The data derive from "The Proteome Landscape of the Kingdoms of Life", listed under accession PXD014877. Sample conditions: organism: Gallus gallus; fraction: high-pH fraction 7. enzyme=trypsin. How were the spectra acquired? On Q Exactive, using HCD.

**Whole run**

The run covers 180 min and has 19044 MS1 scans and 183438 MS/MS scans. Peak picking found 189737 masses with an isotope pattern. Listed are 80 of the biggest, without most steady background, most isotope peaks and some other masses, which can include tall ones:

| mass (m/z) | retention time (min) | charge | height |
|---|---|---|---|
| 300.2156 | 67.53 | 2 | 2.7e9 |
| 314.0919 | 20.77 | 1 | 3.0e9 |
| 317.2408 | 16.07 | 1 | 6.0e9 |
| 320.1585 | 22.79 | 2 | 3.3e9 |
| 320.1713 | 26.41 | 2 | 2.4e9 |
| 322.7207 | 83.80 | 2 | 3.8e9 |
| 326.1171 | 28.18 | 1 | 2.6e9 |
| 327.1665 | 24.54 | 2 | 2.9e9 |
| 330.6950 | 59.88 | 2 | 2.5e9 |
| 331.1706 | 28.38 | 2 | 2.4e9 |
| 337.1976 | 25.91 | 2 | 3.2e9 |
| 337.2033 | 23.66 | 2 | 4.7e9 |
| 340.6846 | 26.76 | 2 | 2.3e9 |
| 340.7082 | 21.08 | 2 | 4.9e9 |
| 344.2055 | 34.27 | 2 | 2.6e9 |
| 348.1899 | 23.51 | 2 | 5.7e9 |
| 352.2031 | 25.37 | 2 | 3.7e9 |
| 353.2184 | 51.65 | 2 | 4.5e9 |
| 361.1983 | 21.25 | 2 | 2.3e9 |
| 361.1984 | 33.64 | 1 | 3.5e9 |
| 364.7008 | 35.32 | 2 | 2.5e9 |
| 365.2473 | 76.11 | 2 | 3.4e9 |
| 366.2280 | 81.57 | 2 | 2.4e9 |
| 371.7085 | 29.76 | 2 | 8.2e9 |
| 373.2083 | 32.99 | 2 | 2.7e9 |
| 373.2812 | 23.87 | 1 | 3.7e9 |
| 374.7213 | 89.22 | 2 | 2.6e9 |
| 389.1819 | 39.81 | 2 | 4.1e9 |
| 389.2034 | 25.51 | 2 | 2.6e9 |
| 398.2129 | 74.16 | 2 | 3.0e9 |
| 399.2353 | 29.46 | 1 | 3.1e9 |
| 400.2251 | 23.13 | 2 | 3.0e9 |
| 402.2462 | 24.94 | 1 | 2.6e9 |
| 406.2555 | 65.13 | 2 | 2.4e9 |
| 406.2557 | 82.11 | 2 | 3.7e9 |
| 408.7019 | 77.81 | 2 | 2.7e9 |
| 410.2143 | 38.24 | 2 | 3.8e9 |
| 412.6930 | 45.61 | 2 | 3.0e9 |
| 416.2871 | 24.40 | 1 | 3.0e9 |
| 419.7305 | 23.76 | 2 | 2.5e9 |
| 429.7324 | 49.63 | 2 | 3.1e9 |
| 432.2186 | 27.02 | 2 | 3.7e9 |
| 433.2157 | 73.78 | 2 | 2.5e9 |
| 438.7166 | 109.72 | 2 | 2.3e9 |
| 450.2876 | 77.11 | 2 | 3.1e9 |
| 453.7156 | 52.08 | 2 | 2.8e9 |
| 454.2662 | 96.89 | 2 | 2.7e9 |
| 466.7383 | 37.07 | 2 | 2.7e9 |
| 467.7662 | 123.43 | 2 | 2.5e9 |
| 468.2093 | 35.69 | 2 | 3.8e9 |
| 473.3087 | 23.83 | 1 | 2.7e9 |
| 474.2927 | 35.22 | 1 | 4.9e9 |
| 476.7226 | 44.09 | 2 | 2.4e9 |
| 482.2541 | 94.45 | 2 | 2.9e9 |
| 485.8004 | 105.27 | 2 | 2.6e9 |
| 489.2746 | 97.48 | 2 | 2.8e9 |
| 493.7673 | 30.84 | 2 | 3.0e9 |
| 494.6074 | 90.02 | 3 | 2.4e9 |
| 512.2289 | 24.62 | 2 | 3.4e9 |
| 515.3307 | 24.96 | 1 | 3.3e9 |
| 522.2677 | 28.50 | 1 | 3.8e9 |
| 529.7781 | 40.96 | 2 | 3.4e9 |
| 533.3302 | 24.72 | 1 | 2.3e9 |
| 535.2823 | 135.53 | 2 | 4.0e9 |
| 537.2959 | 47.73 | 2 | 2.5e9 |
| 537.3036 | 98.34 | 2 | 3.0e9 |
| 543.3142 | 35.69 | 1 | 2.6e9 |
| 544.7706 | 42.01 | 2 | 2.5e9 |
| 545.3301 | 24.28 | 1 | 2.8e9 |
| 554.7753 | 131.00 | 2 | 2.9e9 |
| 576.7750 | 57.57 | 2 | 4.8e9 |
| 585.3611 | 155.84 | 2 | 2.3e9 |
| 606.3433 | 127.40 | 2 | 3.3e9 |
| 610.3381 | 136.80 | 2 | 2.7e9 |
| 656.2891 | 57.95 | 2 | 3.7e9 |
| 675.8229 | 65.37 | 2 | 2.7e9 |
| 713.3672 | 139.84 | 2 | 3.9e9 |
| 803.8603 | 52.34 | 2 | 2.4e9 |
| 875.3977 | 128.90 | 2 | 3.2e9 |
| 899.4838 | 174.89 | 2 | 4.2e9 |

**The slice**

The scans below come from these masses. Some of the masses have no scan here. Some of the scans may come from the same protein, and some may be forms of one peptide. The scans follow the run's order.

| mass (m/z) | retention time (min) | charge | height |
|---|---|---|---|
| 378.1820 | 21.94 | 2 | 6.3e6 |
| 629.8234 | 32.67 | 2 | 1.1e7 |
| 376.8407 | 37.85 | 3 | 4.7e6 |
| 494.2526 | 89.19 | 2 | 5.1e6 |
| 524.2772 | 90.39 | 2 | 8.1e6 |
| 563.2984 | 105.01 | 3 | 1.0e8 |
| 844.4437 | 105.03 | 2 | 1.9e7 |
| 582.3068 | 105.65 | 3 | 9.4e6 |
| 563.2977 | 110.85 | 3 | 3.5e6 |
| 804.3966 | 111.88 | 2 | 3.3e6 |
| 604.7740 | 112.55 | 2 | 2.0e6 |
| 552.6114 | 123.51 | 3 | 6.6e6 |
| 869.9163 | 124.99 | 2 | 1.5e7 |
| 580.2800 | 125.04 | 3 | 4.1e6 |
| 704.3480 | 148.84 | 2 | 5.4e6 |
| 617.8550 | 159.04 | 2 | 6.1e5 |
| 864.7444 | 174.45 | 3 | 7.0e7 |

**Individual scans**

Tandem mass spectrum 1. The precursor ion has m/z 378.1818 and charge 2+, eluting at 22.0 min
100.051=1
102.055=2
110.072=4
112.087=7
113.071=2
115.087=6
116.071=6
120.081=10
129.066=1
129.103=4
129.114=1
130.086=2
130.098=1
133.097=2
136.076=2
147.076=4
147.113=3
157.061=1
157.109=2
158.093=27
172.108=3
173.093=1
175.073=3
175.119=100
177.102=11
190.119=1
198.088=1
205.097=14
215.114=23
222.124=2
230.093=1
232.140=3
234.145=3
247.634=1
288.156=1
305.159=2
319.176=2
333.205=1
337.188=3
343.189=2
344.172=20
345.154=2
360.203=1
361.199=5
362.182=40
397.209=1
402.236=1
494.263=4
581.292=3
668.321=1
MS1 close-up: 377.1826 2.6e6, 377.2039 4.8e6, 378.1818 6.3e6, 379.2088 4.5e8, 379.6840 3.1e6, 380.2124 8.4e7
Best match: no peptide assigned

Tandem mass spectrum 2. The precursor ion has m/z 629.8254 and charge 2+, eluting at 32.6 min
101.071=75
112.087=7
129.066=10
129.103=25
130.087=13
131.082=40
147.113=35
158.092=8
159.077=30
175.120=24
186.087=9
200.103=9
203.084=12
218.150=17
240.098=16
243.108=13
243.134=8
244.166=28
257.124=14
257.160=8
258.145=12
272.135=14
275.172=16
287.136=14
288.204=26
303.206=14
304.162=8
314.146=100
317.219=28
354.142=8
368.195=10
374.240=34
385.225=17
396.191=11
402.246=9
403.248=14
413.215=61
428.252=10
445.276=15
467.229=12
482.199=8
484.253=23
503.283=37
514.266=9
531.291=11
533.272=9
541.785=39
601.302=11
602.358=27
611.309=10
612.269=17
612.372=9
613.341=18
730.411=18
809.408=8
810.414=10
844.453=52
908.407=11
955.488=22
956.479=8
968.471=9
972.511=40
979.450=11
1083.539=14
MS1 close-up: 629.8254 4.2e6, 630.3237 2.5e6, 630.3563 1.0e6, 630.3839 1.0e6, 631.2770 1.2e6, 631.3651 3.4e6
Best match: SAQQNQVEAGVK
Certainty: 99%
Protein: Haloacid dehalogenase-like hydrolase domain-containing 5 (HDHD5, A0A8V0YEP4)
Ion assignments: imm. Q at 101.071 | y(1)-H2O at 129.103 | y(1)-NH3 at 130.087 | a(2) at 131.082 | y(1) at 147.113 | b(2) at 159.077 | b(3) at 287.136 | y(3) at 303.206 | y(4) at 374.240 | y(5) at 503.283 | y(10)-H2O++ at 541.785 | y(7) at 730.411 | y(8) at 844.453 | y(9)-NH3 at 955.488 | y(9) at 972.511 | y(10)-NH3 at 1083.539

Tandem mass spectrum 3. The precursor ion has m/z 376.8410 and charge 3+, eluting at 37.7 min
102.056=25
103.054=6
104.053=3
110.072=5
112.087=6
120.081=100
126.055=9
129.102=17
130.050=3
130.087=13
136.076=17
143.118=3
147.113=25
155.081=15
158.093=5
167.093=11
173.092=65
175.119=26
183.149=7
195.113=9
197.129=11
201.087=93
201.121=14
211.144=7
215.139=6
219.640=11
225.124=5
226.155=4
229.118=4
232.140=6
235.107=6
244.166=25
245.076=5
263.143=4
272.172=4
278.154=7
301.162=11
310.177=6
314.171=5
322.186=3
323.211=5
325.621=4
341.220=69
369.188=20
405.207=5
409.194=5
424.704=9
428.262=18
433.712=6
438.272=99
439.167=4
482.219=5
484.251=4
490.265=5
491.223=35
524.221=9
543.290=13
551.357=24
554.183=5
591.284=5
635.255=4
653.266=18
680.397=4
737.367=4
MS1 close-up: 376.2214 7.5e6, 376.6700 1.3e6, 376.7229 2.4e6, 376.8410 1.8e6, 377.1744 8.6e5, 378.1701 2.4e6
Best match: FDEH[+57.0215]DGPVR
Certainty: 75%
Protein: Coatomer subunit alpha (COPA, H9L3L2), if the peptide is right
Ion assignments: imm. E at 102.056 | imm. H at 110.072 | imm. R-NH3 at 112.087 | imm. F at 120.081 | y(1)-NH3 at 158.093 | y(1) at 175.119 | a(2) at 235.107 | y(5)-H2O++ at 263.143 | y(6)++ at 369.188 | y(7)-H2O++ at 424.704 | y(4) at 428.262 | y(7)++ at 433.712 | y(8)-H2O++ at 482.219 | y(8)++ at 491.223 | y(5) at 543.290 | int(DEH[+57.0215]D) at 554.183 | y(6) at 737.367

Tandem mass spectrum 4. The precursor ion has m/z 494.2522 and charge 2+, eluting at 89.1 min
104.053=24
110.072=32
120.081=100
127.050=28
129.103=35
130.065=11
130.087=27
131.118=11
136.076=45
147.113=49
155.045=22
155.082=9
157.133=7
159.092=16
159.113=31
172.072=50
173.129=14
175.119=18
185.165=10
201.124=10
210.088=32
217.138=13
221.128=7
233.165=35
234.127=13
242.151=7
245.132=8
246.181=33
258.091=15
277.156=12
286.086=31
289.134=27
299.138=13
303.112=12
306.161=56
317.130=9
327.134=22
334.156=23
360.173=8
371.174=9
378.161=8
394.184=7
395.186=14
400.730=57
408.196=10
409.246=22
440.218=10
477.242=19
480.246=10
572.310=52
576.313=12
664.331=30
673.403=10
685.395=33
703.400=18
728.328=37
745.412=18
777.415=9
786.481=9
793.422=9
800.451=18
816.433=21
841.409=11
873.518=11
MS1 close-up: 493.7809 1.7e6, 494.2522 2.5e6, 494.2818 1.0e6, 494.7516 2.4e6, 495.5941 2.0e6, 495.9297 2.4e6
Best match: GNMLYYVK
Certainty: 99%
Protein: Coatomer subunit alpha (COPA, H9L3L2)
Ion assignments: imm. M at 104.053 | y(1)-H2O at 129.103 | y(1)-NH3 at 130.087 | imm. Y at 136.076 | y(1) at 147.113 | b(2)-NH3 at 155.045 | b(2) at 172.072 | y(2) at 246.181 | b(3)-NH3 at 286.086 | b(3) at 303.112 | int(MLY) at 408.196 | y(3) at 409.246 | int(LYY) at 440.218 | y(4) at 572.310 | y(5) at 685.395 | y(6) at 816.433

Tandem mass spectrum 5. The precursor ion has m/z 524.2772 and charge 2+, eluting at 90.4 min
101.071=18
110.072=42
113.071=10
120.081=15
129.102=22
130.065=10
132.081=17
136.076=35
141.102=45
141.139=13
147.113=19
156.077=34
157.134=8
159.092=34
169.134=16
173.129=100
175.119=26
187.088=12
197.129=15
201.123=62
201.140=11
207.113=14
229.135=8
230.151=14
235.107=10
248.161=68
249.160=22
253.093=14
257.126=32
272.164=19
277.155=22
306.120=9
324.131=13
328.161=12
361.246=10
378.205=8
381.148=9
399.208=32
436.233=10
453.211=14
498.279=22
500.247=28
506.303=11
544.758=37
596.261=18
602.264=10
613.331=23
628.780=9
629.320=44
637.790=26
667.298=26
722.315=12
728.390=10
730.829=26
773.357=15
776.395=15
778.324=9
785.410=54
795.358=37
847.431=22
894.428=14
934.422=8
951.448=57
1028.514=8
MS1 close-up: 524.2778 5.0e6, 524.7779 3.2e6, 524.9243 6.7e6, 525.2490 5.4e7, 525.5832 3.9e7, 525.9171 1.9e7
Best match: SLAYLTAATH
Certainty: 99%
Protein: Coatomer subunit alpha (COPA, H9L3L2)
Ion assignments: imm. H at 110.072 | imm. Y at 136.076 | y(1) at 156.077 | a(2) at 173.129 | b(2) at 201.123 | y(2) at 257.126 | b(3) at 272.164 | y(3) at 328.161 | int(YLT) at 378.205 | y(5) at 500.247 | y(6) at 613.331 | y(7) at 776.395 | y(8) at 847.431

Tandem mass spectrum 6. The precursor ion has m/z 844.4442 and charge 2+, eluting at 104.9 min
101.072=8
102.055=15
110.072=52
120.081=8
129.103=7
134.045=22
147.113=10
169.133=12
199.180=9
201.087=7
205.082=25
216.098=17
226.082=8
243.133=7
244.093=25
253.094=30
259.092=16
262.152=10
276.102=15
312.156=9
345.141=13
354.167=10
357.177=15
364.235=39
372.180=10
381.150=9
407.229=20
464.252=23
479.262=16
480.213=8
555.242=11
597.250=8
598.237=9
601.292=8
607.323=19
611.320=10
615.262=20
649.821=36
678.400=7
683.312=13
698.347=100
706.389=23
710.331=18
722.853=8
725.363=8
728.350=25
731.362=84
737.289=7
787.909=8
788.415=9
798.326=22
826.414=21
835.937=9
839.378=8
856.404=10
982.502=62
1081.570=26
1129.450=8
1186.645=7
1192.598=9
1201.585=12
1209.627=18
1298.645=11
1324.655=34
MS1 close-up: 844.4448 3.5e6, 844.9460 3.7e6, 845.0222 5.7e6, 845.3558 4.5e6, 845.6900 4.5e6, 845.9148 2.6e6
Best match: LLHDQVGVTNFGPYK
Certainty: 99%
Protein: Coatomer subunit alpha (COPA, H9L3L2)
Ion assignments: imm. Q at 101.072 | imm. H at 110.072 | imm. F at 120.081 | y(1)-H2O at 129.103 | y(1) at 147.113 | a(2) at 199.180 | int(TN) at 216.098 | int(DQ) at 244.093 | int(HD) at 253.094 | b(3) at 364.235 | int(HDQ) at 381.150 | y(3) at 407.229 | y(4) at 464.252 | b(4) at 479.262 | b(5) at 607.323 | y(5) at 611.320 | a(6) at 678.400 | b(6) at 706.389 | y(13)-NH3++ at 722.853 | y(6) at 725.363 | y(13)++ at 731.362 | y(14)++ at 787.909 | y(14)++ isotope at 788.415 | y(7) at 826.414 | p-NH3++ at 835.937 | y(9) at 982.502 | y(10) at 1081.570 | y(11)-NH3 at 1192.598 | y(11) at 1209.627 | y(12) at 1324.655

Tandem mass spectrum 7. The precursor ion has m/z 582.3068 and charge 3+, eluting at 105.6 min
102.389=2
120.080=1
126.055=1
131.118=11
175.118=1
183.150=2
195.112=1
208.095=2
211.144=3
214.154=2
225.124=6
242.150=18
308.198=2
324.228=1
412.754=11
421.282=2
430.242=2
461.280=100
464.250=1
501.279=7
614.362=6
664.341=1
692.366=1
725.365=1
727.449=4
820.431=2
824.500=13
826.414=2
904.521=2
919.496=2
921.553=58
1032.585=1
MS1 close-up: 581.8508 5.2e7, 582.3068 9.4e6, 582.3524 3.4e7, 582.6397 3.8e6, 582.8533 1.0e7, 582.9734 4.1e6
Best match: LLH[+57.0215]DQVGVTNFGPYK
Certainty: 25%
Other contenders: [+57.0215]-LLHDQVGVTNFGPYK 10%
The site of the modification is ambiguous.
Protein: Coatomer subunit alpha (COPA, H9L3L2), if the peptide is right
Ion assignments (first sequence): imm. F at 120.080 | y(4) at 464.250 | b(5) at 664.341 | y(6) at 725.365 | b(7) at 820.431 | y(7) at 826.414 | b(8) at 919.496

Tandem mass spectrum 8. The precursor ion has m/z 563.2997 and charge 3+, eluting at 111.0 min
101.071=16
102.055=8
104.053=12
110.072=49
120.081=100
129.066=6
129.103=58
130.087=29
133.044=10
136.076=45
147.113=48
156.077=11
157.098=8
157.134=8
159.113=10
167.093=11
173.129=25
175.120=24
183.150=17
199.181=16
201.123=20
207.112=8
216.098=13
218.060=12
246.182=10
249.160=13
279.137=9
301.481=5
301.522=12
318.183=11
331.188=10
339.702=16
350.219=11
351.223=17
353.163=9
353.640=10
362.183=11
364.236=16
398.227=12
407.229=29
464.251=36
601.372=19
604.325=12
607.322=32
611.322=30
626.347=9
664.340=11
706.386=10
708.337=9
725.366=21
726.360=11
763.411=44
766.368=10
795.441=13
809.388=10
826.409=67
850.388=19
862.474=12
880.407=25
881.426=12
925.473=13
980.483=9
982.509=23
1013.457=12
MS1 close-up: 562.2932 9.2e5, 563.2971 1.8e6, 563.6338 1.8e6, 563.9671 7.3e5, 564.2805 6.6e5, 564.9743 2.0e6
The same neutral mass as scan 6, in a different charge state, but 6 min later. The peaks in common include that scan's b(6), y(1), y(3), y(4), y(5), y(6), y(7) and y(9).
Best match: LLHDQVGVTNFGPYK
Certainty: 99%
Protein: Coatomer subunit alpha (COPA, H9L3L2)
Ion assignments: imm. Q at 101.071 | imm. H at 110.072 | imm. F at 120.081 | y(1)-H2O at 129.103 | y(1)-NH3 at 130.087 | imm. Y at 136.076 | y(1) at 147.113 | int(VG) at 157.098 | int(VT-CO) at 173.129 | a(2) at 199.181 | int(VT) at 201.123 | int(TN) at 216.098 | b(3) at 364.236 | y(3) at 407.229 | y(4) at 464.251 | b(5) at 607.322 | y(5) at 611.322 | b(6) at 706.386 | y(6)-NH3 at 708.337 | y(6) at 725.366 | b(7) at 763.411 | y(7)-NH3 at 809.388 | y(7) at 826.409 | b(8) at 862.474 | y(8) at 925.473 | y(9) at 982.509

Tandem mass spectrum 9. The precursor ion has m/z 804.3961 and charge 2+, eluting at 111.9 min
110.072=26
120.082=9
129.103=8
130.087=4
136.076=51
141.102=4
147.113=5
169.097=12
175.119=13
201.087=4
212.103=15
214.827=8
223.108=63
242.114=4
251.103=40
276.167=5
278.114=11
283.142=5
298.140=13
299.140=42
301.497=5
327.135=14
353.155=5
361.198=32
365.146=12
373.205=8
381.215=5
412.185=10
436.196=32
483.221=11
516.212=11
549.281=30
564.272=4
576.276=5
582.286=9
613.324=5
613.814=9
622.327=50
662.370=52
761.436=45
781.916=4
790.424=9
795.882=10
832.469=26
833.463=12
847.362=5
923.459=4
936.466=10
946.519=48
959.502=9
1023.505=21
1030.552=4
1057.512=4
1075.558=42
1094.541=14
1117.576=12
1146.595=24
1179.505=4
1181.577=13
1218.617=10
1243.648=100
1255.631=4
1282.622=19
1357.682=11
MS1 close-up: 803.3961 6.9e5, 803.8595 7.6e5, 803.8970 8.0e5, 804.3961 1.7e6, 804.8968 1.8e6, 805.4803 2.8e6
Best match: SYNPAENAVLLC[+57.0215]TR
Certainty: 99%
Protein: Coatomer subunit alpha (COPA, H9L3L2)
Ion assignments: imm. Y at 136.076 | int(PA-CO) at 141.102 | int(PA) at 169.097 | y(1) at 175.119 | int(AE) at 201.087 | int(NP) at 212.103 | a(2) at 223.108 | b(2) at 251.103 | y(2) at 276.167 | int(YN) at 278.114 | int(NPA) at 283.142 | int(PAE) at 298.140 | b(3) at 365.146 | int(NPAE) at 412.185 | y(3) at 436.196 | int(PAENA) at 483.221 | b(5)-NH3 at 516.212 | y(4) at 549.281 | int(PAENAV) at 582.286 | y(11)-H2O++ at 613.324 | y(11)-NH3++ at 613.814 | y(11)++ at 622.327 | y(5) at 662.370 | y(6) at 761.436 | p-NH3++ at 795.882 | y(7) at 832.469 | b(8) at 847.362 | y(8) at 946.519 | y(9) at 1075.558 | y(10) at 1146.595 | y(11) at 1243.648 | y(12) at 1357.682

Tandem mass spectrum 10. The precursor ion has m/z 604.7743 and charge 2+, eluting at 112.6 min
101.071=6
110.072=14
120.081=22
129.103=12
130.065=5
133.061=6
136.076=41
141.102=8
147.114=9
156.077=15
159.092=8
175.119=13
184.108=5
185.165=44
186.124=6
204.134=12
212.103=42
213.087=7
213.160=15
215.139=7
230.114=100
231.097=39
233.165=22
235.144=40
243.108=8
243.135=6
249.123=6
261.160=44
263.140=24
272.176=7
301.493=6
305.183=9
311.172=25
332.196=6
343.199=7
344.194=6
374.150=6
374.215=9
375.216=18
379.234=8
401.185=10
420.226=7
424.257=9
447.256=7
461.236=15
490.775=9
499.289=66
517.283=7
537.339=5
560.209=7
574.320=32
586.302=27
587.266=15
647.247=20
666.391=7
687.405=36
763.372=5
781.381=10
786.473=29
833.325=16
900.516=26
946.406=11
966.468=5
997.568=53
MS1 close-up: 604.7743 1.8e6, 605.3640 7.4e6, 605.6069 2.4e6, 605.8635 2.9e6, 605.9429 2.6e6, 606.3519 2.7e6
Best match: YVIWSADMSH
Certainty: 95%
Protein: Coatomer subunit alpha (COPA, H9L3L2)
Ion assignments: imm. H at 110.072 | imm. Y at 136.076 | y(1) at 156.077 | imm. W at 159.092 | a(2) at 235.144 | y(2) at 243.108 | b(2) at 263.140 | y(3) at 374.150 | y(5) at 560.209 | y(6) at 647.247 | y(7) at 833.325 | y(8) at 946.406

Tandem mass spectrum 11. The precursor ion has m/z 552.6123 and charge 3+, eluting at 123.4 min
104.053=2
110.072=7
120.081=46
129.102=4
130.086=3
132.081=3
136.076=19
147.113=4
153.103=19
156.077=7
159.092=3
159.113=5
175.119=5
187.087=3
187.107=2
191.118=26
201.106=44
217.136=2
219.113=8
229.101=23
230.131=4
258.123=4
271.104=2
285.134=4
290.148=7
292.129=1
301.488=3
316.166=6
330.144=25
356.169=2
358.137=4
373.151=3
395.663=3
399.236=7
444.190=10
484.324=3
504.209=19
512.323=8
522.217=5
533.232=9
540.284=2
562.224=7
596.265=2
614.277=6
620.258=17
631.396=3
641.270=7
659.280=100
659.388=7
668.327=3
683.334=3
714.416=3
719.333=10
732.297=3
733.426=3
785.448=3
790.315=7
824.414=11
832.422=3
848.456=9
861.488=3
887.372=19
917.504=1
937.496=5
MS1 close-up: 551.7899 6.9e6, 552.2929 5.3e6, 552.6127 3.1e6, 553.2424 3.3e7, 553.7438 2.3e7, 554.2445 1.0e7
Best match: FHPTMPLIVSGADDR
Certainty: 99%
Protein: Coatomer subunit alpha (COPA, H9L3L2)
Ion assignments: imm. M at 104.053 | imm. H at 110.072 | imm. F at 120.081 | y(1) at 175.119 | b(2) at 285.134 | y(2) at 290.148 | b(6)++ at 356.169 | y(5) at 533.232 | int(PTMPL) at 540.284 | b(5)-H2O at 596.265 | b(5) at 614.277 | y(6) at 620.258 | y(7) at 719.333 | b(7) at 824.414 | y(8) at 832.422 | b(8) at 937.496

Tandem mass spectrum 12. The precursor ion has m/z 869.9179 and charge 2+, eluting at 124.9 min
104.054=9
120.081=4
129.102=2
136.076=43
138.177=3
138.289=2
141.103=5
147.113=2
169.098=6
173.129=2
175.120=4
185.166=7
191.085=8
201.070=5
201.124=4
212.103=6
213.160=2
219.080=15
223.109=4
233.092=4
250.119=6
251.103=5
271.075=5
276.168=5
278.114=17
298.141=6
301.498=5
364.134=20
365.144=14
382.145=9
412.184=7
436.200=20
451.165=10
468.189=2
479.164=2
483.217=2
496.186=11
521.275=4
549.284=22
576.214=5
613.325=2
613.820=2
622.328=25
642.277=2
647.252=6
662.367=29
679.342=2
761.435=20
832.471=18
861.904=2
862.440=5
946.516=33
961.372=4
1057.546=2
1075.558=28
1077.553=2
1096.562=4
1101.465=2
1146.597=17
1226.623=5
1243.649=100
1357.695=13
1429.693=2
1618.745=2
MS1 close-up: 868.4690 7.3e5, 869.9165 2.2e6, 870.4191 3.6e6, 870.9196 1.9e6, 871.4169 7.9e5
Relative to scan 9, the neutral mass is about 131.04 Da heavier. The peaks in common include scan 9's y(6), y(7), y(8), y(9), y(10), y(11), y(11)++ and y(12). Shifted by that mass: scan 9's b(2) to 382.145 (b(3) here), b(3) to 496.186 (b(4) here).
Best match: MSYNPAENAVLLC[+57.0215]TR
Certainty: 99%
Protein: Coatomer subunit alpha (COPA, H9L3L2)
Ion assignments: imm. M at 104.054 | imm. Y at 136.076 | int(PA-CO) at 141.103 | int(PA) at 169.098 | y(1) at 175.120 | int(VL-CO) at 185.166 | a(2) at 191.085 | b(2)-H2O at 201.070 | int(NP) at 212.103 | int(VL) at 213.160 | b(2) at 219.080 | int(SY-CO) at 223.109 | int(SY-H2O) at 233.092 | int(YN-CO) at 250.119 | int(SY) at 251.103 | y(2) at 276.168 | int(YN) at 278.114 | int(PAE) at 298.141 | b(3)-H2O at 364.134 | int(SYN) at 365.144 | b(3) at 382.145 | int(NPAE) at 412.184 | y(3) at 436.200 | a(4) at 468.189 | b(4)-NH3 at 479.164 | int(PAENA) at 483.217 | b(4) at 496.186 | y(4) at 549.284 | b(5)-NH3 at 576.214 | y(11)-H2O++ at 613.325 | y(11)-NH3++ at 613.820 | y(11)++ at 622.328 | b(6)-NH3 at 647.252 | y(5) at 662.367 | y(6) at 761.435 | y(7) at 832.471 | y(8) at 946.516 | b(9)-NH3 at 961.372 | y(9)-H2O at 1057.546 | y(9) at 1075.558 | y(10) at 1146.597 | y(11)-NH3 at 1226.623 | y(11) at 1243.649 | y(12) at 1357.695

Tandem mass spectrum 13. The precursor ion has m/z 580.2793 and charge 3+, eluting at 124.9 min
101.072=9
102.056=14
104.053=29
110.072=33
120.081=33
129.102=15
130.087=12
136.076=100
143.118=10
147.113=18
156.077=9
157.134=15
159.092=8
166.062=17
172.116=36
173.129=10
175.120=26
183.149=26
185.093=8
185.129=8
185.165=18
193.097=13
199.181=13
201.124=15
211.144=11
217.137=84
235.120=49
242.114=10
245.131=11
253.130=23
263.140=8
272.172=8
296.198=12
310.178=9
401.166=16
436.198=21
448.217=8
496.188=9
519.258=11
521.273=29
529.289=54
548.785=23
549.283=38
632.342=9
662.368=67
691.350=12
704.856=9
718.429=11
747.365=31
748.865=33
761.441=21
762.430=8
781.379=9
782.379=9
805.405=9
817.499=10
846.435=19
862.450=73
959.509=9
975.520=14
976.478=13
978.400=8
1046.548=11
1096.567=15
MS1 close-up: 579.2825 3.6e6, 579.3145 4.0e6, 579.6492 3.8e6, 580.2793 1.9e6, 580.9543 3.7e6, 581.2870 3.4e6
The same neutral mass as scan 12, at another charge and at about the same time. Shared peaks include scan 12's b(4), y(1), y(3), y(4), y(5) and y(6).
Best match: MSYNPAENAVLLC[+57.0215]TR
Certainty: 90%
Protein: Coatomer subunit alpha (COPA, H9L3L2)
Ion assignments: imm. E at 102.056 | imm. M at 104.053 | imm. Y at 136.076 | y(1) at 175.120 | y(3) at 436.198 | b(4) at 496.188 | y(4) at 549.283 | y(5) at 662.368 | y(6) at 761.441 | b(9) at 978.400

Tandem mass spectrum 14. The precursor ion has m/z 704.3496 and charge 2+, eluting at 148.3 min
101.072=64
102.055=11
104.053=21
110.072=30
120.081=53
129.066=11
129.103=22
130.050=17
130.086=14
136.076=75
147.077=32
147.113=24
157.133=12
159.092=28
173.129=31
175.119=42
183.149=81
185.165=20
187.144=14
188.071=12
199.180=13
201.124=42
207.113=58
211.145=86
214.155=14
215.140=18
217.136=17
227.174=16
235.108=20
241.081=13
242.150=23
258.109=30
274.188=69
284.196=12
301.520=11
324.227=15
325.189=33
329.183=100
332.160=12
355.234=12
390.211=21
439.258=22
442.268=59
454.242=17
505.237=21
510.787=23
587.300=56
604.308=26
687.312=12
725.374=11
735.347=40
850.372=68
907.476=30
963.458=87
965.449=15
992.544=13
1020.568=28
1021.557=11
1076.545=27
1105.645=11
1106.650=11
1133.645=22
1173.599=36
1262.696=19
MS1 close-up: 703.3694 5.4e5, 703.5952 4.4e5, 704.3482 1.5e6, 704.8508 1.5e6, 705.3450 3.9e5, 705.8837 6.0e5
Best match: AYPLLDMVDQSR
Certainty: 99%
Protein: Haloacid dehalogenase-like hydrolase domain-containing 5 (HDHD5, A0A8V0YEP4)
Ion assignments: imm. Q at 101.072 | imm. M at 104.053 | imm. Y at 136.076 | y(1) at 175.119 | a(2) at 207.113 | b(2) at 235.108 | int(PLL) at 324.227 | b(3) at 332.160 | y(3) at 390.211 | int(PLLD) at 439.258 | y(4) at 505.237 | y(10)++ at 587.300 | y(5) at 604.308 | y(6) at 735.347 | y(7) at 850.372 | y(8) at 963.458 | y(9) at 1076.545 | y(10) at 1173.599

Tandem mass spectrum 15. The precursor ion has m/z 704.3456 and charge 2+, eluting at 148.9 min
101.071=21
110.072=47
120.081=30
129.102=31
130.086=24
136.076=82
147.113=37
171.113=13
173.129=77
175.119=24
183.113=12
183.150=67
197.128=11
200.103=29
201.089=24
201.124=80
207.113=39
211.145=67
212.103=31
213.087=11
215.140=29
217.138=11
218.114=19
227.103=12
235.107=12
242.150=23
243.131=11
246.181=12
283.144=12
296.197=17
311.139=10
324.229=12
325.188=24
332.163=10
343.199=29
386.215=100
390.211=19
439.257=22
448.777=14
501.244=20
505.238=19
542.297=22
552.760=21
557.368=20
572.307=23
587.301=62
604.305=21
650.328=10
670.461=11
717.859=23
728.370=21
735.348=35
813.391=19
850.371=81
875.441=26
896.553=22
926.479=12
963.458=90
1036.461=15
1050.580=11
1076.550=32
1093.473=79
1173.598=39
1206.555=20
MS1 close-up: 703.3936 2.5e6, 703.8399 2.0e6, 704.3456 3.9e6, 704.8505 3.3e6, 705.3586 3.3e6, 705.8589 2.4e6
The same precursor as scan 14. Shared peaks include scan 14's y(4), y(5), y(6), y(7), y(8), y(9), y(10) and y(10)++.
Best match: AYPLLDMVDQSR
Certainty: 90%
Protein: Haloacid dehalogenase-like hydrolase domain-containing 5 (HDHD5, A0A8V0YEP4)
Ion assignments: imm. Q at 101.071 | imm. Y at 136.076 | y(1) at 175.119 | a(2) at 207.113 | b(2) at 235.107 | int(PLL) at 324.229 | b(3) at 332.163 | y(3) at 390.211 | int(PLLD) at 439.257 | y(4) at 505.238 | y(10)++ at 587.301 | y(5) at 604.305 | y(6) at 735.348 | y(7) at 850.371 | y(8) at 963.458 | y(9) at 1076.550 | y(10) at 1173.598

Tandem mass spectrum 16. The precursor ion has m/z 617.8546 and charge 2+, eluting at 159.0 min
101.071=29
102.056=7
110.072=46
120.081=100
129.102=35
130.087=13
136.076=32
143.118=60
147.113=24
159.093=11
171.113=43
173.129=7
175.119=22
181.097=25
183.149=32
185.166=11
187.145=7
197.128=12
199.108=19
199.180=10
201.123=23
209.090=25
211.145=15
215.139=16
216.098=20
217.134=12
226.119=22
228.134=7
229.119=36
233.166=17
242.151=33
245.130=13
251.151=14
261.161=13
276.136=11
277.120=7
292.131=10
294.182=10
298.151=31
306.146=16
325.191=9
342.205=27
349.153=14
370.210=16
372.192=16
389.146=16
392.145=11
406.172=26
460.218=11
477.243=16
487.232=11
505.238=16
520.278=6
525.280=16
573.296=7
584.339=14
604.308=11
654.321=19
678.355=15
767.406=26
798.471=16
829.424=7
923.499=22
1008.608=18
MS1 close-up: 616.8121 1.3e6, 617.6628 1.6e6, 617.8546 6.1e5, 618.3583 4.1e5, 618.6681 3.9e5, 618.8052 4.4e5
Best match: no peptide assigned

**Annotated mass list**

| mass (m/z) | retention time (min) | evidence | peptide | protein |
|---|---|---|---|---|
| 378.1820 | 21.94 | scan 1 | no label | - |
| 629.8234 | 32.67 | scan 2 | SAQQNQVEAGVK | HDHD5 |
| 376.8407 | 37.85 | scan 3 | FDEH[+57.0215]DGPVR (uncertain) | COPA, if the peptide is right |
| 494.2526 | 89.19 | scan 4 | GNMLYYVK | COPA |
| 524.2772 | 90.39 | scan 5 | SLAYLTAATH | COPA |
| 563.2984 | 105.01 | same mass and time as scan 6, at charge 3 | LLHDQVGVTNFGPYK | COPA |
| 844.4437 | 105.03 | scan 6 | LLHDQVGVTNFGPYK | COPA |
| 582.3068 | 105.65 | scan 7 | LLH[+57.0215]DQVGVTNFGPYK (only a guess) | COPA, if the peptide is right |
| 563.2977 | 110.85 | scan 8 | LLHDQVGVTNFGPYK | COPA |
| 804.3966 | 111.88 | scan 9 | SYNPAENAVLLC[+57.0215]TR | COPA |
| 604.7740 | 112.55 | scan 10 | YVIWSADMSH | COPA |
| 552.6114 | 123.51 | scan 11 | FHPTMPLIVSGADDR | COPA |
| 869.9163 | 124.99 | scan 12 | MSYNPAENAVLLC[+57.0215]TR | COPA |
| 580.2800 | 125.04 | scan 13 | MSYNPAENAVLLC[+57.0215]TR | COPA |
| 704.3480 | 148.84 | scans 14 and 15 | AYPLLDMVDQSR | HDHD5 |
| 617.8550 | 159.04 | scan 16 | no label | - |
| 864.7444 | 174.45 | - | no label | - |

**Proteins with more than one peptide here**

- Scans 2, 14 and 15: 2 peptides of Haloacid dehalogenase-like hydrolase domain-containing 5 (HDHD5, A0A8V0YEP4). These scans cover residues 166-177 and 334-345 of its 429 residues.
- Scans 4, 5, 6, 8, 9, 10, 11, 12 and 13: 7 peptides of Coatomer subunit alpha (COPA, H9L3L2). These scans cover residues 213-227, 330-337, 368-382, 493-502, 756-765 and 942-956 of its 1224 residues. Scans 3 and 7 may belong here too.